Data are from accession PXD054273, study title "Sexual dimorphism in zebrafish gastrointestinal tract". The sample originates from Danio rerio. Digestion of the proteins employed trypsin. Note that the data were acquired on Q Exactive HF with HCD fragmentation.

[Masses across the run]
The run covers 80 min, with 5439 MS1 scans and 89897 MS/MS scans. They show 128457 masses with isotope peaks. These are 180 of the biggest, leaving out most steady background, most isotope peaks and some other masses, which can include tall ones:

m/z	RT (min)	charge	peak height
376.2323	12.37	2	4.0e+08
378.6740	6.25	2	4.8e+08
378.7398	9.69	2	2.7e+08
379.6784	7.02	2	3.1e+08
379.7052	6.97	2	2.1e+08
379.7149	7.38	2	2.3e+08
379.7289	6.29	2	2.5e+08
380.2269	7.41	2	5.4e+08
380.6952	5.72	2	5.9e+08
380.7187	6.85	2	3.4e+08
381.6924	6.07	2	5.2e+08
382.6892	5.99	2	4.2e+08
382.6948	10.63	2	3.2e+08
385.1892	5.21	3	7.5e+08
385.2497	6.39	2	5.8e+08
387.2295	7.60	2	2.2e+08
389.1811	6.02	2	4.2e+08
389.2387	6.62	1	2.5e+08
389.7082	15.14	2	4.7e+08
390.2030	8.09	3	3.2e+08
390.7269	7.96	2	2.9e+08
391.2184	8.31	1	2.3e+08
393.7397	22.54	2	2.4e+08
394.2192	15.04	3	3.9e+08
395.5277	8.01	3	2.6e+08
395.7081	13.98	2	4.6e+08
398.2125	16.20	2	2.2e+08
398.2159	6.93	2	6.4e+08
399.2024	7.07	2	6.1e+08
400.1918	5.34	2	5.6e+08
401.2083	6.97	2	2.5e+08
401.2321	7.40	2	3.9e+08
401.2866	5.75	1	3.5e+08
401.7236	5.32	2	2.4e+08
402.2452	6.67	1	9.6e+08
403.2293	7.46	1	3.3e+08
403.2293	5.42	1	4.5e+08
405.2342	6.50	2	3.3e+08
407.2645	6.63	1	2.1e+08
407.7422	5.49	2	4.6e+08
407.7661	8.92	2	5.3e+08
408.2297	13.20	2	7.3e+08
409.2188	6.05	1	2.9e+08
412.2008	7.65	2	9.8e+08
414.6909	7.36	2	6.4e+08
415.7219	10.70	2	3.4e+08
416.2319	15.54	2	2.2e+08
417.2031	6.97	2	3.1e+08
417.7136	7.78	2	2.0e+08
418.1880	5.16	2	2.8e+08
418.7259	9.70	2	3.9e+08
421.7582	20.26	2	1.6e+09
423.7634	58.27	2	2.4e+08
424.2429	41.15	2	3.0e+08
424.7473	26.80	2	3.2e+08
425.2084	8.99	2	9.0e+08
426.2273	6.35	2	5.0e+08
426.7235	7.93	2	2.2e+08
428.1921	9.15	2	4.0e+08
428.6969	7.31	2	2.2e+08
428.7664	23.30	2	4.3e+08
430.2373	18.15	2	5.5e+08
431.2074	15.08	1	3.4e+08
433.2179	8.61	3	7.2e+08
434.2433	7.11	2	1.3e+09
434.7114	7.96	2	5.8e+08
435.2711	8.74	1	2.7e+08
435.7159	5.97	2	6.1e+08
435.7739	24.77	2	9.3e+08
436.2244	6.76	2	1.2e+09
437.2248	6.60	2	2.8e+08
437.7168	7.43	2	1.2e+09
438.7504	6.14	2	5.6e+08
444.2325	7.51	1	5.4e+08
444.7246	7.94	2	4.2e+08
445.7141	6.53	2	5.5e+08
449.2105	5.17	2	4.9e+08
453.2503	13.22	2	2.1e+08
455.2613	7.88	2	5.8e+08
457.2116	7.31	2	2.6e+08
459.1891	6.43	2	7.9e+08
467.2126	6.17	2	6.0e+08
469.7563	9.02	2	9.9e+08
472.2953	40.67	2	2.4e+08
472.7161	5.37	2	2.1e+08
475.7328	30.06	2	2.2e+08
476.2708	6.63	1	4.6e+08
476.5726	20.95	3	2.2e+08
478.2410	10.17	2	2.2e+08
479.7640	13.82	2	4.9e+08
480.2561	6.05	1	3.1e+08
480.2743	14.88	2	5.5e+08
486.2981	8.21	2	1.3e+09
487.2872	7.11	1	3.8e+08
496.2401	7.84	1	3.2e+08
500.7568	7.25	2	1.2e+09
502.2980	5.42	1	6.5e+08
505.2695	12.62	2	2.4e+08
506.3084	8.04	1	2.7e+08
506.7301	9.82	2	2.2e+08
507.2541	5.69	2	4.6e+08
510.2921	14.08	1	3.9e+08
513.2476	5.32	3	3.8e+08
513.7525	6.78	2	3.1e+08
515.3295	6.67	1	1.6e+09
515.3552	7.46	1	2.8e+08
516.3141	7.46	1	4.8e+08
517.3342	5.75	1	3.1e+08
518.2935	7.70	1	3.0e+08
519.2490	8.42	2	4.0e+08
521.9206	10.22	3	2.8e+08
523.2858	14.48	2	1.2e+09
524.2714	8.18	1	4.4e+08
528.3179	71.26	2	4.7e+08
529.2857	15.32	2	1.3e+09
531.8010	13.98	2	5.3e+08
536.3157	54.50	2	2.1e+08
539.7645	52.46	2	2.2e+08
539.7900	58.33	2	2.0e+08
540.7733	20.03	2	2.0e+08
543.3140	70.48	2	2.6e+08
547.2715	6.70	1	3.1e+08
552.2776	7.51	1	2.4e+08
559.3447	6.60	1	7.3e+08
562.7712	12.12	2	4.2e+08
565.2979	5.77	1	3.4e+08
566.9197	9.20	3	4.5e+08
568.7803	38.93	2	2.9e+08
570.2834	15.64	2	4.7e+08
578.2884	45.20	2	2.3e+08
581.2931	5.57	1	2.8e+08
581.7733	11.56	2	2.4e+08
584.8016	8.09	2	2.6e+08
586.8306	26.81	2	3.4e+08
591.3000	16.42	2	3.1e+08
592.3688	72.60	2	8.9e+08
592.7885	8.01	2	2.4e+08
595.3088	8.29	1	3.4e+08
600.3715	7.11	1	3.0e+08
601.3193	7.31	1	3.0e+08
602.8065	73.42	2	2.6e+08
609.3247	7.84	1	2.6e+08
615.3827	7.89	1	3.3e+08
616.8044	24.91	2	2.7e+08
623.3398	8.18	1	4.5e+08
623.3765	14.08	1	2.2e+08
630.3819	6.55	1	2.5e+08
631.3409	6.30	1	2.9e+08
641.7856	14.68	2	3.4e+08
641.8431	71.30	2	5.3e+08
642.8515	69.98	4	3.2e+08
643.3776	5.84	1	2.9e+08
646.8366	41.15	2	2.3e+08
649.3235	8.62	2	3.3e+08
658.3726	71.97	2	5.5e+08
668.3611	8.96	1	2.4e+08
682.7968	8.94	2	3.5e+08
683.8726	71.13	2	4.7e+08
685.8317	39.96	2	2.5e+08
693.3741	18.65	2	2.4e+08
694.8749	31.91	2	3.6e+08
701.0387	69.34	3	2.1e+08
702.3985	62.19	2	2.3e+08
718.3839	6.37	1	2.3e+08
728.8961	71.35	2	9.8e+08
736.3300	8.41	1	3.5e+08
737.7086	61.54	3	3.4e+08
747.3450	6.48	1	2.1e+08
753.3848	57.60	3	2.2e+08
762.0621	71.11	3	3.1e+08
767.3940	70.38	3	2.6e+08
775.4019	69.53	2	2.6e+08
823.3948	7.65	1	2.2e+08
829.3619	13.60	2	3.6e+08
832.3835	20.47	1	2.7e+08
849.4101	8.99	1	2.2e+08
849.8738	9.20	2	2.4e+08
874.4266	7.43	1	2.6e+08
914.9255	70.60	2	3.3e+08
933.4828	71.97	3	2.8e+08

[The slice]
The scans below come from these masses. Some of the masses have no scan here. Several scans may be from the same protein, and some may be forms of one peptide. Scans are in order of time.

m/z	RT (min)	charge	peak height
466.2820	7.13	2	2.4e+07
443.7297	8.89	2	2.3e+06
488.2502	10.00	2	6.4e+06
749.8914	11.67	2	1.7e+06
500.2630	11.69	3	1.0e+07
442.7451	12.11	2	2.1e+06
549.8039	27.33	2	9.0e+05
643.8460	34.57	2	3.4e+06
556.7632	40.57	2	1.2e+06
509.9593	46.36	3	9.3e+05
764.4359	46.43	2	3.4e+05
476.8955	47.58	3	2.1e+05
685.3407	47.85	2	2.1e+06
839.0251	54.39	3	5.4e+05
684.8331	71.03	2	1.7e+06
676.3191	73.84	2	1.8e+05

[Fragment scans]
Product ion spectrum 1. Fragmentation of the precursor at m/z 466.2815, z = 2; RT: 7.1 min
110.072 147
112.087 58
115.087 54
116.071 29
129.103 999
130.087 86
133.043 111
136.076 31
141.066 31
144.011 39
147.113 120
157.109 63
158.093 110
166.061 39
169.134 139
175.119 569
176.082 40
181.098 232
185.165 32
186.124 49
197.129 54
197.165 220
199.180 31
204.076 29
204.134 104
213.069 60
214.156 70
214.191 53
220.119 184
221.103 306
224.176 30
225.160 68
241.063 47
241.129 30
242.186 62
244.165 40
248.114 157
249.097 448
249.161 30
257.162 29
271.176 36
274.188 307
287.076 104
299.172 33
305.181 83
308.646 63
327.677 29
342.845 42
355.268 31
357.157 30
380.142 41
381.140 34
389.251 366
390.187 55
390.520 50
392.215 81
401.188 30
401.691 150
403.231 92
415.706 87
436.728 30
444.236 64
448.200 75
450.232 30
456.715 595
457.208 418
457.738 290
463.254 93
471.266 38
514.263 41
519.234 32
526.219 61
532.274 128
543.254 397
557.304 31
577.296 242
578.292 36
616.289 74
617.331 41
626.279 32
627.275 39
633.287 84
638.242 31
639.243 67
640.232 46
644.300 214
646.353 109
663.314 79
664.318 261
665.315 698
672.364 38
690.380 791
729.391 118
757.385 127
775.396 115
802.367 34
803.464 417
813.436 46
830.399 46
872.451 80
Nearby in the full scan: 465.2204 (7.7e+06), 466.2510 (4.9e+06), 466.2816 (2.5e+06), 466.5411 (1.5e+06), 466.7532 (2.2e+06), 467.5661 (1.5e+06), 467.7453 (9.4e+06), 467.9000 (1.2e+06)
Suggested sequence: KIINASTGK (prob. 0.99)
From: Sulfotransferase 6B1 (sult6b1, F1QYJ6)
Interpreted peaks: 147.113 = y(1)+, 204.134 = y(2)+, 305.181 = y(3)+, 392.215 = y(4)+, 463.254 = y(5)+, 577.296 = y(6)+, 690.380 = y(7)+, 803.464 = y(8)+, 242.186 = b(2)+, 355.268 = b(3)+, 129.103 = y(1)-H2O+, 130.087 = y(1)-NH3+, 186.124 = y(2)-H2O+, 672.364 = y(7)-H2O+, 224.176 = b(2)-H2O+, 225.160 = b(2)-NH3+, 214.191 = a(2)+

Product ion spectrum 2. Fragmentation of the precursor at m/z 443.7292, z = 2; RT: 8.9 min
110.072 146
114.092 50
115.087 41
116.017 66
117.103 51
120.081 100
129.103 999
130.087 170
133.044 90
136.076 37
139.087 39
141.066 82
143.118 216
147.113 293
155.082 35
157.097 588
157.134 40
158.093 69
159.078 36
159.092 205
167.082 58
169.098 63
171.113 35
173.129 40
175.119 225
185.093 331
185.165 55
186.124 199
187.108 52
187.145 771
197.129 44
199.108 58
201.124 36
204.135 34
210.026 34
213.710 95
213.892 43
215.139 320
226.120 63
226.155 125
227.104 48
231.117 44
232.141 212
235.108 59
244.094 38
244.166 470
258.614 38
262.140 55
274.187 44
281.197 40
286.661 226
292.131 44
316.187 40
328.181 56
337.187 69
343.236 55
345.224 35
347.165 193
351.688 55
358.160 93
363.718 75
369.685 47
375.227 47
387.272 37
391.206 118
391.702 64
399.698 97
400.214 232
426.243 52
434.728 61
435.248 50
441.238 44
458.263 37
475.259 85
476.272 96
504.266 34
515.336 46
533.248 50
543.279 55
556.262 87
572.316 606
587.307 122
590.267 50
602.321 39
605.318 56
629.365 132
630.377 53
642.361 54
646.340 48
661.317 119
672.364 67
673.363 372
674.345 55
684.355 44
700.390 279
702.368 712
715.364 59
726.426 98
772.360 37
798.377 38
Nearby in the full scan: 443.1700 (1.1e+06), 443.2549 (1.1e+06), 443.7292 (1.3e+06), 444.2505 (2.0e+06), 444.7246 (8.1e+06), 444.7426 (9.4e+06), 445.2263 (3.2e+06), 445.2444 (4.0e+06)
Suggested sequence: SPPETLDK (prob. 0.99)
From: Sulfotransferase 6B1 (sult6b1, F1QYJ6)
Interpreted peaks: 147.113 = y(1)+, 262.140 = y(2)+, 375.227 = y(3)+, 476.272 = y(4)+, 605.318 = y(5)+, 702.368 = y(6)+, 351.688 = y(6)++, 400.214 = y(7)++, 185.093 = b(2)+, 129.103 = y(1)-H2O+, 130.087 = y(1)-NH3+, 458.263 = y(4)-H2O+, 587.307 = y(5)-H2O+, 684.355 = y(6)-H2O+, 391.206 = y(7)-H2O++, 391.702 = y(7)-NH3++, 167.082 = b(2)-H2O+, 157.097 = a(2)+, 434.728 = precursor-H2O++, 441.238 = internal PETL, 556.262 = internal PETLD

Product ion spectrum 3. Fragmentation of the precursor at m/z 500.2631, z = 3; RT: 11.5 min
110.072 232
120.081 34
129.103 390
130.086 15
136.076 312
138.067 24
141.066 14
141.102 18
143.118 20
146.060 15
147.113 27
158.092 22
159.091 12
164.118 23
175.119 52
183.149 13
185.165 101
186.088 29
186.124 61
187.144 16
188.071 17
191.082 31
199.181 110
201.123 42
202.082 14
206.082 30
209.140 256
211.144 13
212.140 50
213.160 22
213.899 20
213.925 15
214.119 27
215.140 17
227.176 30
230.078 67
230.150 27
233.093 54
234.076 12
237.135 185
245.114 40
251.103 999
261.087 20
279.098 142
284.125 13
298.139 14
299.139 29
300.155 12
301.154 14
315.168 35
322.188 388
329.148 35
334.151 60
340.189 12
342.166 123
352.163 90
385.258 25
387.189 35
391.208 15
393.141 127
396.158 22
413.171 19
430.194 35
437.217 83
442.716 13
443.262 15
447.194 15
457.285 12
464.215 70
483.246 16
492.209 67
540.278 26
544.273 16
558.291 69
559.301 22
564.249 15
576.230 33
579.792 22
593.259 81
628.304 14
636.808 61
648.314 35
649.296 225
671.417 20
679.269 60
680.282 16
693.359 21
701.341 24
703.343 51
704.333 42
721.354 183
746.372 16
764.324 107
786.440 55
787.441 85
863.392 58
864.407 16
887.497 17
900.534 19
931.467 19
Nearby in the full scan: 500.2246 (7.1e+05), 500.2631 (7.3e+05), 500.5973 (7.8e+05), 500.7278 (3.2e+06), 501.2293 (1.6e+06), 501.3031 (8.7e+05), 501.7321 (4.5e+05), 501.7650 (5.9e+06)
Suggested sequence: IINASTGKDEKPPE (prob. 0.55)
From: Sulfotransferase 6B1 (sult6b1, F1QYJ6), if the peptide is right
Interpreted peaks: 245.114 = y(2)+, 342.166 = y(3)+, 300.155 = y(5)++, 544.273 = y(10)++, 579.792 = y(11)++, 636.808 = y(12)++, 693.359 = y(13)++, 227.176 = b(2)+, 628.304 = y(12)-NH3++, 199.181 = a(2)+

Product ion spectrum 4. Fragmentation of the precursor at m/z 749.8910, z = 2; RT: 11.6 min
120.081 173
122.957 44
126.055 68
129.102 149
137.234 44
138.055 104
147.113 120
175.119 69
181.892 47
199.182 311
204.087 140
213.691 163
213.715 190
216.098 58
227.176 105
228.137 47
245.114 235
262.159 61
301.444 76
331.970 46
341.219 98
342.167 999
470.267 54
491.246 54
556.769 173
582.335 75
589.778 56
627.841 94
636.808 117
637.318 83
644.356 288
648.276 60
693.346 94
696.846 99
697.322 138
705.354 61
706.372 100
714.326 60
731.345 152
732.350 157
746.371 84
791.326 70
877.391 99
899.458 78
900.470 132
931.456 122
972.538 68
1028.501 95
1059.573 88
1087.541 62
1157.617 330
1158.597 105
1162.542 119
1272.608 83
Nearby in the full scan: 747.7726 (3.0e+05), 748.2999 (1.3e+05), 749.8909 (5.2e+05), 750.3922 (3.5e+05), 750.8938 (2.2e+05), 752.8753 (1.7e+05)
Suggested sequence: IINASTGKDEKPPE (prob. 0.99)
From: Sulfotransferase 6B1 (sult6b1, F1QYJ6)
Interpreted peaks: 245.114 = y(2)+, 342.167 = y(3)+, 470.267 = y(4)+, 714.326 = y(6)+, 899.458 = y(8)+, 1087.541 = y(10)+, 1272.608 = y(12)+, 636.808 = y(12)++, 693.346 = y(13)++, 227.176 = b(2)+, 341.219 = b(3)+, 900.470 = b(9)+, 1157.617 = b(11)+, 627.841 = b(12)++, 199.182 = a(2)+

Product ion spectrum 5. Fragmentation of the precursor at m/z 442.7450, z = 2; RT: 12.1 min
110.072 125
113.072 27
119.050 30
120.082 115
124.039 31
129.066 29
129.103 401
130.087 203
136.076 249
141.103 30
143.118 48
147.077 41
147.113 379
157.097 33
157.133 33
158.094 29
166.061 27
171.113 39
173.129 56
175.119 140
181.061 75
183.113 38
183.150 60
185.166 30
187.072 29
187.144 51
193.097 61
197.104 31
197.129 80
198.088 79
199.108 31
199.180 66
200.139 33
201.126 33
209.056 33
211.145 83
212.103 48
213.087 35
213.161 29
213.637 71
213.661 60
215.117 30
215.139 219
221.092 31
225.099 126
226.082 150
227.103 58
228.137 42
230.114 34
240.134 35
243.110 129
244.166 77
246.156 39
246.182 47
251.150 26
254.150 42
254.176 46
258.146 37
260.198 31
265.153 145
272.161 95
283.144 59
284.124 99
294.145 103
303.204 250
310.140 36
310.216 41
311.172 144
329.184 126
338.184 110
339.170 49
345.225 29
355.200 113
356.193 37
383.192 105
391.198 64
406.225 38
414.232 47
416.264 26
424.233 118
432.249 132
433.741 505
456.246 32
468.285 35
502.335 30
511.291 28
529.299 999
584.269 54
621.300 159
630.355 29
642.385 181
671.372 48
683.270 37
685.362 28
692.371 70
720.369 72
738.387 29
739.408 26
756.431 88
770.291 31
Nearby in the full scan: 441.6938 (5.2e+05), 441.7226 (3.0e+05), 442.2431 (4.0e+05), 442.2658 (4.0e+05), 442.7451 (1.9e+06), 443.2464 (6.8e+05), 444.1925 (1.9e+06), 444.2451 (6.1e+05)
Suggested sequence: QNLPEGVK (prob. 0.99)
From: Sulfotransferase 6B1 (sult6b1, F1QYJ6)
Interpreted peaks: 147.113 = y(1)+, 246.182 = y(2)+, 303.204 = y(3)+, 432.249 = y(4)+, 529.299 = y(5)+, 265.153 = y(5)++, 642.385 = y(6)+, 756.431 = y(7)+, 243.110 = b(2)+, 356.193 = b(3)+, 738.387 = b(7)+, 129.103 = y(1)-H2O+, 130.087 = y(1)-NH3+, 414.232 = y(4)-H2O+, 511.291 = y(5)-H2O+, 739.408 = y(7)-NH3+, 225.099 = b(2)-H2O+, 226.082 = b(2)-NH3+, 338.184 = b(3)-H2O+, 339.170 = b(3)-NH3+, 621.300 = b(6)-H2O+, 720.369 = b(7)-H2O+, 215.117 = a(2)+, 433.741 = precursor-H2O++, 157.097 = internal GV, 183.150 = internal LP-CO, 187.072 = internal EG, 199.108 = internal PE-CO, 200.139 = internal NL-CO, 211.145 = internal LP, 227.103 = internal PE, 228.137 = internal NL, 284.124 = internal PEG, 383.192 = internal PEGV

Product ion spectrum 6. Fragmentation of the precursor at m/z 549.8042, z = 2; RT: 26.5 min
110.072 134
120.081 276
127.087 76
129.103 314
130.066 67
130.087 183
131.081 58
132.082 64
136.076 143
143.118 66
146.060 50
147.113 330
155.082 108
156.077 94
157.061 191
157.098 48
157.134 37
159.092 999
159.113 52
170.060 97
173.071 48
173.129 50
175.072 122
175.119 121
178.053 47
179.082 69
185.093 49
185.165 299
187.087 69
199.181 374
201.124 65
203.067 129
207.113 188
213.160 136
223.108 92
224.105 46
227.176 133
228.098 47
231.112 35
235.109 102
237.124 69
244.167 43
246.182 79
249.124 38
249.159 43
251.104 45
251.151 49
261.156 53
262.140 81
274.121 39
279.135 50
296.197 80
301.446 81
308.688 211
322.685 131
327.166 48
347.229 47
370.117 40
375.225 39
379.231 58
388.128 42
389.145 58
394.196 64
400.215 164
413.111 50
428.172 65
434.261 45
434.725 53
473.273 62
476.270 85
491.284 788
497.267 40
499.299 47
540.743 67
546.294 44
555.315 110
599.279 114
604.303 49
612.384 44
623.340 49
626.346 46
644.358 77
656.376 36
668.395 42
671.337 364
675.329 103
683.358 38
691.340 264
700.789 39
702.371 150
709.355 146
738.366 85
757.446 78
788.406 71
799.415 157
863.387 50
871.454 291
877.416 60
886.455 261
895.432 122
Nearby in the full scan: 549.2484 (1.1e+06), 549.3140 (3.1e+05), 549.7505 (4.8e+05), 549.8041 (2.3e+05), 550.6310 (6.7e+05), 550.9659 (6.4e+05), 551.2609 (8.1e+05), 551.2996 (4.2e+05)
Compared with scan 2, this peptide measures about 212.15 Da heavier. Recurring here: scan 2's y(1)+, y(2)+, y(3)+, y(4)+, y(6)+ and y(7)++.
Suggested sequence: VLSPPETLDK (prob. 0.99)
From: Sulfotransferase 6B1 (sult6b1, F1QYJ6)
Interpreted peaks: 147.113 = y(1)+, 262.140 = y(2)+, 375.225 = y(3)+, 476.270 = y(4)+, 702.371 = y(6)+, 799.415 = y(7)+, 400.215 = y(7)++, 886.455 = y(8)+, 213.160 = b(2)+, 623.340 = b(6)+, 129.103 = y(1)-H2O+, 130.087 = y(1)-NH3+, 434.725 = y(8)-H2O++, 379.231 = b(4)-H2O+, 185.165 = a(2)+

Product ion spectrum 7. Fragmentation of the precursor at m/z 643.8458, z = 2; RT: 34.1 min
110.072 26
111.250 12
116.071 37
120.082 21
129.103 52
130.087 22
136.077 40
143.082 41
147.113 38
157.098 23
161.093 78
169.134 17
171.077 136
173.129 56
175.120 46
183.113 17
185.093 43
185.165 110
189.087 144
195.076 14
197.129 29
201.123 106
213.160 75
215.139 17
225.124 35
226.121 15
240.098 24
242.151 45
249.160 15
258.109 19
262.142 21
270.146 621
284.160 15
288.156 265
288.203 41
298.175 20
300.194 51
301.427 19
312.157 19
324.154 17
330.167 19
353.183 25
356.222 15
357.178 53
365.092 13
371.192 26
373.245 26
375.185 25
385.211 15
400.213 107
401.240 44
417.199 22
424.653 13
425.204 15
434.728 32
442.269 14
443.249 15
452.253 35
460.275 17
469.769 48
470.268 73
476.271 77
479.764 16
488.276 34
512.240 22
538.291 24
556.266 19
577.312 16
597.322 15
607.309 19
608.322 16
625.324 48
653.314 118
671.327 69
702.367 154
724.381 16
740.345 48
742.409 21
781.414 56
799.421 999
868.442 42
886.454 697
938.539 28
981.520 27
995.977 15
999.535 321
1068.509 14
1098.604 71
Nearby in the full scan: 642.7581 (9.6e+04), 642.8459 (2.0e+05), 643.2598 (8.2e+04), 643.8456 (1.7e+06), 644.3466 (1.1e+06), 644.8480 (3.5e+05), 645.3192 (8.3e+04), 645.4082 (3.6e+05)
Against scan 6, the neutral mass is about 188.08 Da heavier. Shared peaks include scan 6's y(1)+, y(2)+, y(4)+, y(6)+, y(7)+, y(7)++ and y(8)+. Moved by the same mass: scan 6's b(2)+ to 401.240 (b(4)+ here).
Suggested sequence: STVLSPPETLDK (prob. 0.99)
From: Sulfotransferase 6B1 (sult6b1, F1QYJ6)
Interpreted peaks: 147.113 = y(1)+, 262.142 = y(2)+, 476.271 = y(4)+, 702.367 = y(6)+, 799.421 = y(7)+, 400.213 = y(7)++, 886.454 = y(8)+, 999.535 = y(9)+, 1098.604 = y(10)+, 189.087 = b(2)+, 288.156 = b(3)+, 401.240 = b(4)+, 488.276 = b(5)+, 129.103 = y(1)-H2O+, 130.087 = y(1)-NH3+, 781.414 = y(7)-H2O+, 868.442 = y(8)-H2O+, 434.728 = y(8)-H2O++, 981.520 = y(9)-H2O+, 171.077 = b(2)-H2O+, 270.146 = b(3)-H2O+, 161.093 = a(2)+, 373.245 = a(4)+, 460.275 = a(5)+, 157.098 = internal SP-CO, 173.129 = internal TV-CO, 183.113 = internal TV-H2O, 185.093 = internal SP, 185.165 = internal VL-CO, 197.129 = internal TL-H2O, 201.123 = internal TV, 213.160 = internal VL, 215.139 = internal TL, 298.175 = internal LSP, 300.194 = internal VLS, 312.157 = internal TLD-H2O, 324.154 = internal PPE, 330.167 = internal TLD, 425.204 = internal PPET, 538.291 = internal PPETL, 556.266 = internal PETLD, 653.314 = internal PPETLD

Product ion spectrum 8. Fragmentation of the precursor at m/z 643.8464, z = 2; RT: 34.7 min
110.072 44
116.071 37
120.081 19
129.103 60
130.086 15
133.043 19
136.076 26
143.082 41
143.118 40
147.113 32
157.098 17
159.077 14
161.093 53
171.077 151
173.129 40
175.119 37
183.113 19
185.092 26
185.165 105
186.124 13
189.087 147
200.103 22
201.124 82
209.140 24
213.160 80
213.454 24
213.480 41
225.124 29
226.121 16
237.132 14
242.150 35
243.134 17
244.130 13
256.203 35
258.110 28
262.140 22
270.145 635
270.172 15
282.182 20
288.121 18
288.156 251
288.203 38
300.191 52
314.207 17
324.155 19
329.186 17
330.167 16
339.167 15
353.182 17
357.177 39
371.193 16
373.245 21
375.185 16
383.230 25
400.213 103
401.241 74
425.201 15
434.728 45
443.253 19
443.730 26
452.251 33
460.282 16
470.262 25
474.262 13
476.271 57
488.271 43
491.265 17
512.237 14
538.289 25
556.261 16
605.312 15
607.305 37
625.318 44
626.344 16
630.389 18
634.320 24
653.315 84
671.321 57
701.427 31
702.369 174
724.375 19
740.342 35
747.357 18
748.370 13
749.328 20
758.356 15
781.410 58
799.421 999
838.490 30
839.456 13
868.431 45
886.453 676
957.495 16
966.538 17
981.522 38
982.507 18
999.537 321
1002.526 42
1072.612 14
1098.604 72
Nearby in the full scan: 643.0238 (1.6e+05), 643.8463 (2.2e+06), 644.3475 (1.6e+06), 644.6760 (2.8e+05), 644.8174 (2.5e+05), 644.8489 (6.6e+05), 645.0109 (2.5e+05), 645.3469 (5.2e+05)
The same precursor as scan 7. Recurring here: that scan's y(2)+, y(4)+, y(6)+, y(7)+, y(7)++, y(8)+, y(9)+ and y(10)+.
Suggested sequence: STVLSPPETLDK (prob. 0.99)
From: Sulfotransferase 6B1 (sult6b1, F1QYJ6)
Interpreted peaks: 147.113 = y(1)+, 262.140 = y(2)+, 476.271 = y(4)+, 605.312 = y(5)+, 702.369 = y(6)+, 799.421 = y(7)+, 400.213 = y(7)++, 886.453 = y(8)+, 443.730 = y(8)++, 999.537 = y(9)+, 1098.604 = y(10)+, 189.087 = b(2)+, 288.156 = b(3)+, 401.241 = b(4)+, 488.271 = b(5)+, 129.103 = y(1)-H2O+, 130.086 = y(1)-NH3+, 244.130 = y(2)-H2O+, 781.410 = y(7)-H2O+, 434.728 = y(8)-H2O++, 981.522 = y(9)-H2O+, 982.507 = y(9)-NH3+, 491.265 = y(9)-H2O++, 171.077 = b(2)-H2O+, 270.145 = b(3)-H2O+, 383.230 = b(4)-H2O+, 470.262 = b(5)-H2O+, 161.093 = a(2)+, 373.245 = a(4)+, 157.098 = internal SP-CO, 173.129 = internal TV-CO, 183.113 = internal TV-H2O, 185.092 = internal SP, 185.165 = internal VL-CO, 201.124 = internal TV, 213.160 = internal VL, 282.182 = internal VLS-H2O, 300.191 = internal VLS, 314.207 = internal TVL, 324.155 = internal PPE, 330.167 = internal TLD, 425.201 = internal PPET, 538.289 = internal PPETL, 556.261 = internal PETLD, 653.315 = internal PPETLD

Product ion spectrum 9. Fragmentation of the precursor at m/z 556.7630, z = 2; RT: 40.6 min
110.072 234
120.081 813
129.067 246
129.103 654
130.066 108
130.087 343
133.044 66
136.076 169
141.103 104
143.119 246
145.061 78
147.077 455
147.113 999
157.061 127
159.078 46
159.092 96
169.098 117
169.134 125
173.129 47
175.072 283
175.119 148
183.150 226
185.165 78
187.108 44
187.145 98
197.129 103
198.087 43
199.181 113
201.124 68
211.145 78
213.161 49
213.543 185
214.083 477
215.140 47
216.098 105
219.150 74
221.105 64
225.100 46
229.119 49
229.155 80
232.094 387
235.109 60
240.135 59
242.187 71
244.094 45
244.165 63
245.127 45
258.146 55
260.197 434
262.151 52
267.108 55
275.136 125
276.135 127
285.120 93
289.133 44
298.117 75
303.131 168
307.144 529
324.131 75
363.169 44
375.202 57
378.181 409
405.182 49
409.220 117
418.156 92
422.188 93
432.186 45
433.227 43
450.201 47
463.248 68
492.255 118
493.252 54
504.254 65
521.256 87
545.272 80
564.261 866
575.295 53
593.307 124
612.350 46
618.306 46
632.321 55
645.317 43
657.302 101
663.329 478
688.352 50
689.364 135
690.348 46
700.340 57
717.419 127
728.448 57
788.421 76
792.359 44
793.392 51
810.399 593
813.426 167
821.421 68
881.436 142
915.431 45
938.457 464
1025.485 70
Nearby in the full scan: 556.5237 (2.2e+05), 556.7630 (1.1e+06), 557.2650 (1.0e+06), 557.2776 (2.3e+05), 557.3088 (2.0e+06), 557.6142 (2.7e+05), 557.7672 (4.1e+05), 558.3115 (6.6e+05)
Suggested sequence: SSGAFVWAC[+57.0215]K (prob. 0.99)
From: Isocitrate dehydrogenase [NADP] (idh2, Q7ZUP6)
Interpreted peaks: 147.113 = y(1)+, 307.144 = y(2)+, 378.181 = y(3)+, 564.261 = y(4)+, 663.329 = y(5)+, 810.399 = y(6)+, 881.436 = y(7)+, 938.457 = y(8)+, 1025.485 = y(9)+, 175.072 = b(2)+, 232.094 = b(3)+, 303.131 = b(4)+, 450.201 = b(5)+, 129.103 = y(1)-H2O+, 130.087 = y(1)-NH3+, 289.133 = y(2)-H2O+, 157.061 = b(2)-H2O+, 214.083 = b(3)-H2O+, 285.120 = b(4)-H2O+, 432.186 = b(5)-H2O+, 147.077 = a(2)+, 275.136 = a(4)+, 129.067 = internal GA, 145.061 = internal SG, 198.087 = internal SGA-H2O, 216.098 = internal SGA, 276.135 = internal GAF, 363.169 = internal SGAF, 375.202 = internal GAFV, 418.156 = internal WAC[+57.0215], 433.227 = internal FVW, 120.081 = imm. F, 133.044 = imm. C(cam), 159.092 = imm. W

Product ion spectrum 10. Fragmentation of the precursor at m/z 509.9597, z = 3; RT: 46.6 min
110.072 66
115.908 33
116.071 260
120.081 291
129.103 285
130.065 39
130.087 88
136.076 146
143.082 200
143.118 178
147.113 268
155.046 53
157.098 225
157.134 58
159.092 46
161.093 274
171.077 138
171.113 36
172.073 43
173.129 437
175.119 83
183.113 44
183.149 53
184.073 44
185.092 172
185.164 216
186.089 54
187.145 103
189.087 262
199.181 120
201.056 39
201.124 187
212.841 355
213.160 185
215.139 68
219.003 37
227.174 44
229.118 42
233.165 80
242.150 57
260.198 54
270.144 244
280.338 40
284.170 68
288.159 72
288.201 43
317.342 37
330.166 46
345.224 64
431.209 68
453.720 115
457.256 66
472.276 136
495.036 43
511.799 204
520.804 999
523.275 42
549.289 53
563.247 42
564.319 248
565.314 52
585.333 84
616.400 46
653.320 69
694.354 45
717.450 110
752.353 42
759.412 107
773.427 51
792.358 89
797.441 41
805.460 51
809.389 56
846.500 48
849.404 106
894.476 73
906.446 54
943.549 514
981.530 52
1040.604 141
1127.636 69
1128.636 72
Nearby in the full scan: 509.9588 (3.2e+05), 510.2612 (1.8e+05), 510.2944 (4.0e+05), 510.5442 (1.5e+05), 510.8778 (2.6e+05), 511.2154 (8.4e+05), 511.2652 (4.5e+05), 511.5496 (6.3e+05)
Compared with scan 8, this peptide measures about 241.18 Da heavier. Recurring here: that scan's b(2)+, b(3)+ and y(1)+. Moved by the same mass, divided by the ion's charge: that scan's y(4)+ to 717.450 (y(6)+ here), y(5)+ to 846.500 (y(7)+ here), y(6)+ to 943.549 (y(8)+ here), y(7)+ to 1040.604 (y(9)+ here), y(7)++ to 520.804 (y(9)++ here).
Suggested sequence: STVLSPPETLDKLK (prob. 0.99)
From: Sulfotransferase 6B1 (sult6b1, F1QYJ6)
Interpreted peaks: 147.113 = y(1)+, 260.198 = y(2)+, 616.400 = y(5)+, 717.450 = y(6)+, 846.500 = y(7)+, 943.549 = y(8)+, 472.276 = y(8)++, 1040.604 = y(9)+, 520.804 = y(9)++, 1127.636 = y(10)+, 564.319 = y(10)++, 189.087 = b(2)+, 288.159 = b(3)+, 585.333 = b(6)+, 129.103 = y(1)-H2O+, 130.087 = y(1)-NH3+, 511.799 = y(9)-H2O++, 171.077 = b(2)-H2O+, 270.144 = b(3)-H2O+, 161.093 = a(2)+, 330.166 = internal TLD, 653.320 = internal PPETLD, 1128.636 = y(10)+ 13C

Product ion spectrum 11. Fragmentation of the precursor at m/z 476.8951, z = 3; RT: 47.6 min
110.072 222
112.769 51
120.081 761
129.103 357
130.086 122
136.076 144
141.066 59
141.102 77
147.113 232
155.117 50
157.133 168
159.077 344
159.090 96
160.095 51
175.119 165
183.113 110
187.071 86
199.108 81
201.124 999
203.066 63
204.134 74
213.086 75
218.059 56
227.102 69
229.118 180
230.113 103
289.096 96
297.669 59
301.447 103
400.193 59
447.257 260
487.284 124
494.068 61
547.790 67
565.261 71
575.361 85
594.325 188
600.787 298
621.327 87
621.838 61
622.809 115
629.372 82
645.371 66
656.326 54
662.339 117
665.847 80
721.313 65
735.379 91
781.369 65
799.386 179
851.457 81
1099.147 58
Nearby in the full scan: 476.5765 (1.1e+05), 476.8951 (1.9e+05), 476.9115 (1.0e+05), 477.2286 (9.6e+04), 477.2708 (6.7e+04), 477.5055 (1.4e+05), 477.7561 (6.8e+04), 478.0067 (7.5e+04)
Suggested sequence: DLAGC[+57.0215]IHGLANC[+57.0215]K (prob. 0.85)
From: Isocitrate dehydrogenase [NADP] (idh2, Q7ZUP6)
Interpreted peaks: 147.113 = y(1)+, 662.339 = y(6)+, 799.386 = y(7)+, 400.193 = y(7)++, 565.261 = y(10)++, 600.787 = y(11)++, 229.118 = b(2)+, 129.103 = y(1)-H2O+, 130.086 = y(1)-NH3+, 201.124 = a(2)+, 289.096 = internal AGC[+57.0215], 110.072 = imm. H

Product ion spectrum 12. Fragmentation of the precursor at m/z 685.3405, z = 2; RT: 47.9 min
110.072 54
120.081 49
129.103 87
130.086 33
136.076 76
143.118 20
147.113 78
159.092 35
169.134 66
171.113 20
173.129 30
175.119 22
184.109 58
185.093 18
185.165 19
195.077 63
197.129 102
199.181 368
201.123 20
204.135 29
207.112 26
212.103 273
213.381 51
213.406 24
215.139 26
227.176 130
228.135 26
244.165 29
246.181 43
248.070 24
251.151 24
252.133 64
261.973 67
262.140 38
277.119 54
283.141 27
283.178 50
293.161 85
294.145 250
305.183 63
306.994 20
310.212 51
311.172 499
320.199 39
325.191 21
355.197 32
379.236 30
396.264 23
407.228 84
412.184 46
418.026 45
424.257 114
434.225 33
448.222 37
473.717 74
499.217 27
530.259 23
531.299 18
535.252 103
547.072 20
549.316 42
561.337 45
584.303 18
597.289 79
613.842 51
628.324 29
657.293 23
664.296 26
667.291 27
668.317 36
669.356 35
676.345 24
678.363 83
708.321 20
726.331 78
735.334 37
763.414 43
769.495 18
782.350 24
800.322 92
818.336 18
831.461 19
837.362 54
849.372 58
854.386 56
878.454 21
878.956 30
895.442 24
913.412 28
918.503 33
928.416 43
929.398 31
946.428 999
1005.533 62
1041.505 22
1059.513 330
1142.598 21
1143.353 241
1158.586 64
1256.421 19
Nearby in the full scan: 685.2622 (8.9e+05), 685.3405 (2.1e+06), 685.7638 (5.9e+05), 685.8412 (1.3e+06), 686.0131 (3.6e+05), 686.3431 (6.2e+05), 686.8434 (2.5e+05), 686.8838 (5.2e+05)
Suggested sequence: NPVLPNAESWDK (prob. 0.99)
From: Sulfotransferase 6B1 (sult6b1, F1QYJ6)
Interpreted peaks: 147.113 = y(1)+, 262.140 = y(2)+, 448.222 = y(3)+, 535.252 = y(4)+, 664.296 = y(5)+, 735.334 = y(6)+, 849.372 = y(7)+, 946.428 = y(8)+, 473.717 = y(8)++, 1059.513 = y(9)+, 530.259 = y(9)++, 1158.586 = y(10)+, 628.324 = y(11)++, 212.103 = b(2)+, 311.172 = b(3)+, 424.257 = b(4)+, 129.103 = y(1)-H2O+, 130.086 = y(1)-NH3+, 928.416 = y(8)-H2O+, 929.398 = y(8)-NH3+, 1041.505 = y(9)-H2O+, 195.077 = b(2)-NH3+, 293.161 = b(3)-H2O+, 294.145 = b(3)-NH3+, 407.228 = b(4)-NH3+, 184.109 = a(2)+, 283.178 = a(3)+, 396.264 = a(4)+, 169.134 = internal PV-CO, 197.129 = internal PV, 283.141 = internal PNA, 310.212 = internal PVL, 412.184 = internal PNAE, 499.217 = internal PNAES, 159.092 = imm. W

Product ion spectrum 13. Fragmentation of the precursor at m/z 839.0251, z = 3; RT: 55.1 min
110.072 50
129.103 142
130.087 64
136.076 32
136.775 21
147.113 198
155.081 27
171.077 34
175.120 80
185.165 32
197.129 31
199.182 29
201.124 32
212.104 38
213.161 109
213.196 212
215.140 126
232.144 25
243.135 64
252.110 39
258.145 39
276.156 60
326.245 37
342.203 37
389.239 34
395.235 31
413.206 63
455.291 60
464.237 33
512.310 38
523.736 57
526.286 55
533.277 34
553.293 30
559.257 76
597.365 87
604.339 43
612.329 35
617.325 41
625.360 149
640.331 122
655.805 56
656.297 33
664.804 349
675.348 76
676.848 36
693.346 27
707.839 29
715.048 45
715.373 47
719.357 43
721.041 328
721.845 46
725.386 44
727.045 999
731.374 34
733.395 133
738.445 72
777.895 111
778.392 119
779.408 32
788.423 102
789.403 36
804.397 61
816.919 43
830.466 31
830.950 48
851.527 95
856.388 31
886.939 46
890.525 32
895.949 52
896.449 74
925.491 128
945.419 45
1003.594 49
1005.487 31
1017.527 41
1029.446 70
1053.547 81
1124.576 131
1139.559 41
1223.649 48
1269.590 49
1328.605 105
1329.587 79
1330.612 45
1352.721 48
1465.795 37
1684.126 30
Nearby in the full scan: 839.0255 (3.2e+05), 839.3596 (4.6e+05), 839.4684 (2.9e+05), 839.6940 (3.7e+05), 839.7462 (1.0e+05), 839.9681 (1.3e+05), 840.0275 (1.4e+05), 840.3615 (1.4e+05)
Suggested sequence: no reliable match

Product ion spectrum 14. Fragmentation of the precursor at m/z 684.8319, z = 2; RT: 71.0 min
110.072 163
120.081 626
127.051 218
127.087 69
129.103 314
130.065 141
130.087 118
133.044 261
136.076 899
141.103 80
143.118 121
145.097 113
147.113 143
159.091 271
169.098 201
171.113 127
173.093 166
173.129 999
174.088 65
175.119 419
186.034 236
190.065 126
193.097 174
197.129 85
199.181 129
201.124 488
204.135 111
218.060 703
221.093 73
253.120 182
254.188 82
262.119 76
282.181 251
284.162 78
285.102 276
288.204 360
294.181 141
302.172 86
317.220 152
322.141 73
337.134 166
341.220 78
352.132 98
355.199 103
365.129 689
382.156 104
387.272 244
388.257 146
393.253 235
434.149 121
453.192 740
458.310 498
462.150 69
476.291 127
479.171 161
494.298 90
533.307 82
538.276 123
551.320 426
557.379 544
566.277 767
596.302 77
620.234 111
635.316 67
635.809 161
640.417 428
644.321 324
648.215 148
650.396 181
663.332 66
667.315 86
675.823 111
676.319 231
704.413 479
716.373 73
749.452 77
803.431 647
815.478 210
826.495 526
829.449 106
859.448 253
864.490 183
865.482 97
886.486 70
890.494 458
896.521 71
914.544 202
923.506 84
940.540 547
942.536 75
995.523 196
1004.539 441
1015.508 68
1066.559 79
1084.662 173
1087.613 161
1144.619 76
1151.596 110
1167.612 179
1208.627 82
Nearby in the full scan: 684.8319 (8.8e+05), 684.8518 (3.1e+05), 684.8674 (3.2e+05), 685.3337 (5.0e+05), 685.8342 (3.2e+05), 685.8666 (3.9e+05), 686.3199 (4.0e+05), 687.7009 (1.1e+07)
Suggested sequence: C[+57.0215]GFNWM[+15.9949]VAVLR (prob. 0.99)
From: Sulfotransferase 6B1 (sult6b1, F1QYJ6)
Interpreted peaks: 175.119 = y(1)+, 288.204 = y(2)+, 387.272 = y(3)+, 458.310 = y(4)+, 557.379 = y(5)+, 704.413 = y(6)+, 890.494 = y(7)+, 1004.539 = y(8)+, 1151.596 = y(9)+, 1208.627 = y(10)+, 218.060 = b(2)+, 365.129 = b(3)+, 479.171 = b(4)+, 640.417 = y(6)-CH4SO+, 826.495 = y(7)-CH4SO+, 940.540 = y(8)-CH4SO+, 1087.613 = y(9)-CH4SO+, 596.302 = y(10)-NH3++, 462.150 = b(4)-NH3+, 133.044 = a(1)+, 190.065 = a(2)+, 337.134 = a(3)+, 675.823 = precursor-H2O++, 676.319 = precursor-NH3++, 120.081 = imm. F, 159.091 = imm. W

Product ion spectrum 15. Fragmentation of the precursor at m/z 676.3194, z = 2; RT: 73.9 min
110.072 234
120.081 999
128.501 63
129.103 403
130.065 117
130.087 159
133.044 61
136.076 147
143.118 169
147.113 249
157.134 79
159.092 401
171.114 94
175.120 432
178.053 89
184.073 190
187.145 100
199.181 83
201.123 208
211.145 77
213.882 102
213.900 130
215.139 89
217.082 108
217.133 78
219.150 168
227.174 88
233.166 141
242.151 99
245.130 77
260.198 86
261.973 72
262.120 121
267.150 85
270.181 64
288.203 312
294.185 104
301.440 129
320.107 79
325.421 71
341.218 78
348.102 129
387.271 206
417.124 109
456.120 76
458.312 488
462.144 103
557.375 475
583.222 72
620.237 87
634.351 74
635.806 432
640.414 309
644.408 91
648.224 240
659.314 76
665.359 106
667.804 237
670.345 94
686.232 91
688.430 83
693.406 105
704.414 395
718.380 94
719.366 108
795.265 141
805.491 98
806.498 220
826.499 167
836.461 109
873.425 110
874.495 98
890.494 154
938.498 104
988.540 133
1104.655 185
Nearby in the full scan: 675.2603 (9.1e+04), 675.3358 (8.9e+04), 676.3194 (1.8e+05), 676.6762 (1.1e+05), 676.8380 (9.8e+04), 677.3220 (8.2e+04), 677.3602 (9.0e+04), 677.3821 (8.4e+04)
Compared with scan 14, this peptide measures about 17.03 Da lighter. The peaks in common include scan 14's y(1)+, y(2)+, y(3)+, y(4)+, y(5)+, y(6)+ and y(7)+. Moved by the same mass: scan 14's b(3)+ to 348.102, b(4)+ to 462.144.
Suggested sequence: C[+39.9949]GFNWM[+15.9949]VAVLR (prob. 0.70)
From: Sulfotransferase 6B1 (sult6b1, F1QYJ6), if the peptide is right
Interpreted peaks: 175.120 = y(1)+, 288.203 = y(2)+, 387.271 = y(3)+, 458.312 = y(4)+, 557.375 = y(5)+, 704.414 = y(6)+, 890.494 = y(7)+, 348.102 = b(3)+, 462.144 = b(4)+, 648.224 = b(5)+, 795.265 = b(6)+, 640.414 = y(6)-CH4SO+, 826.499 = y(7)-CH4SO+, 320.107 = a(3)+, 667.804 = precursor-NH3++, 270.181 = internal VAV, 120.081 = imm. F, 159.092 = imm. W

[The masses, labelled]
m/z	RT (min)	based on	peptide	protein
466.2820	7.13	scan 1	KIINASTGK	sult6b1
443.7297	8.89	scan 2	SPPETLDK	sult6b1
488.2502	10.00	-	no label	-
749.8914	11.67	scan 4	IINASTGKDEKPPE	sult6b1
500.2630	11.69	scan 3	IINASTGKDEKPPE (uncertain)	sult6b1, if the peptide is right
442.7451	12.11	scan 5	QNLPEGVK	sult6b1
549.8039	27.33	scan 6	VLSPPETLDK	sult6b1
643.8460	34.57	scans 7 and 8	STVLSPPETLDK	sult6b1
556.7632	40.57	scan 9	SSGAFVWAC[+57.0215]K	idh2
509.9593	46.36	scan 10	STVLSPPETLDKLK	sult6b1
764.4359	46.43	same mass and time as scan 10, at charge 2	STVLSPPETLDKLK	sult6b1
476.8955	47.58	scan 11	DLAGC[+57.0215]IHGLANC[+57.0215]K	idh2
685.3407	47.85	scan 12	NPVLPNAESWDK	sult6b1
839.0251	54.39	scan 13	no label	-
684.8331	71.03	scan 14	C[+57.0215]GFNWM[+15.9949]VAVLR	sult6b1
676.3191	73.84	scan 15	C[+39.9949]GFNWM[+15.9949]VAVLR (uncertain)	sult6b1, if the peptide is right

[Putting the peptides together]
- Scans 1, 2, 4, 5, 6, 7, 8, 10, 12 and 14: 9 peptides of Sulfotransferase 6B1 (sult6b1, F1QYJ6). These scans cover residues 29-42, 59-84, 150-161 and 202-209 of its 296 residues. Scans 3 and 15 may belong here too.
- Scans 9 and 11: 2 peptides of Isocitrate dehydrogenase [NADP] (idh2, Q7ZUP6). These scans cover residues 298-307 and 412-424 of its 449 residues.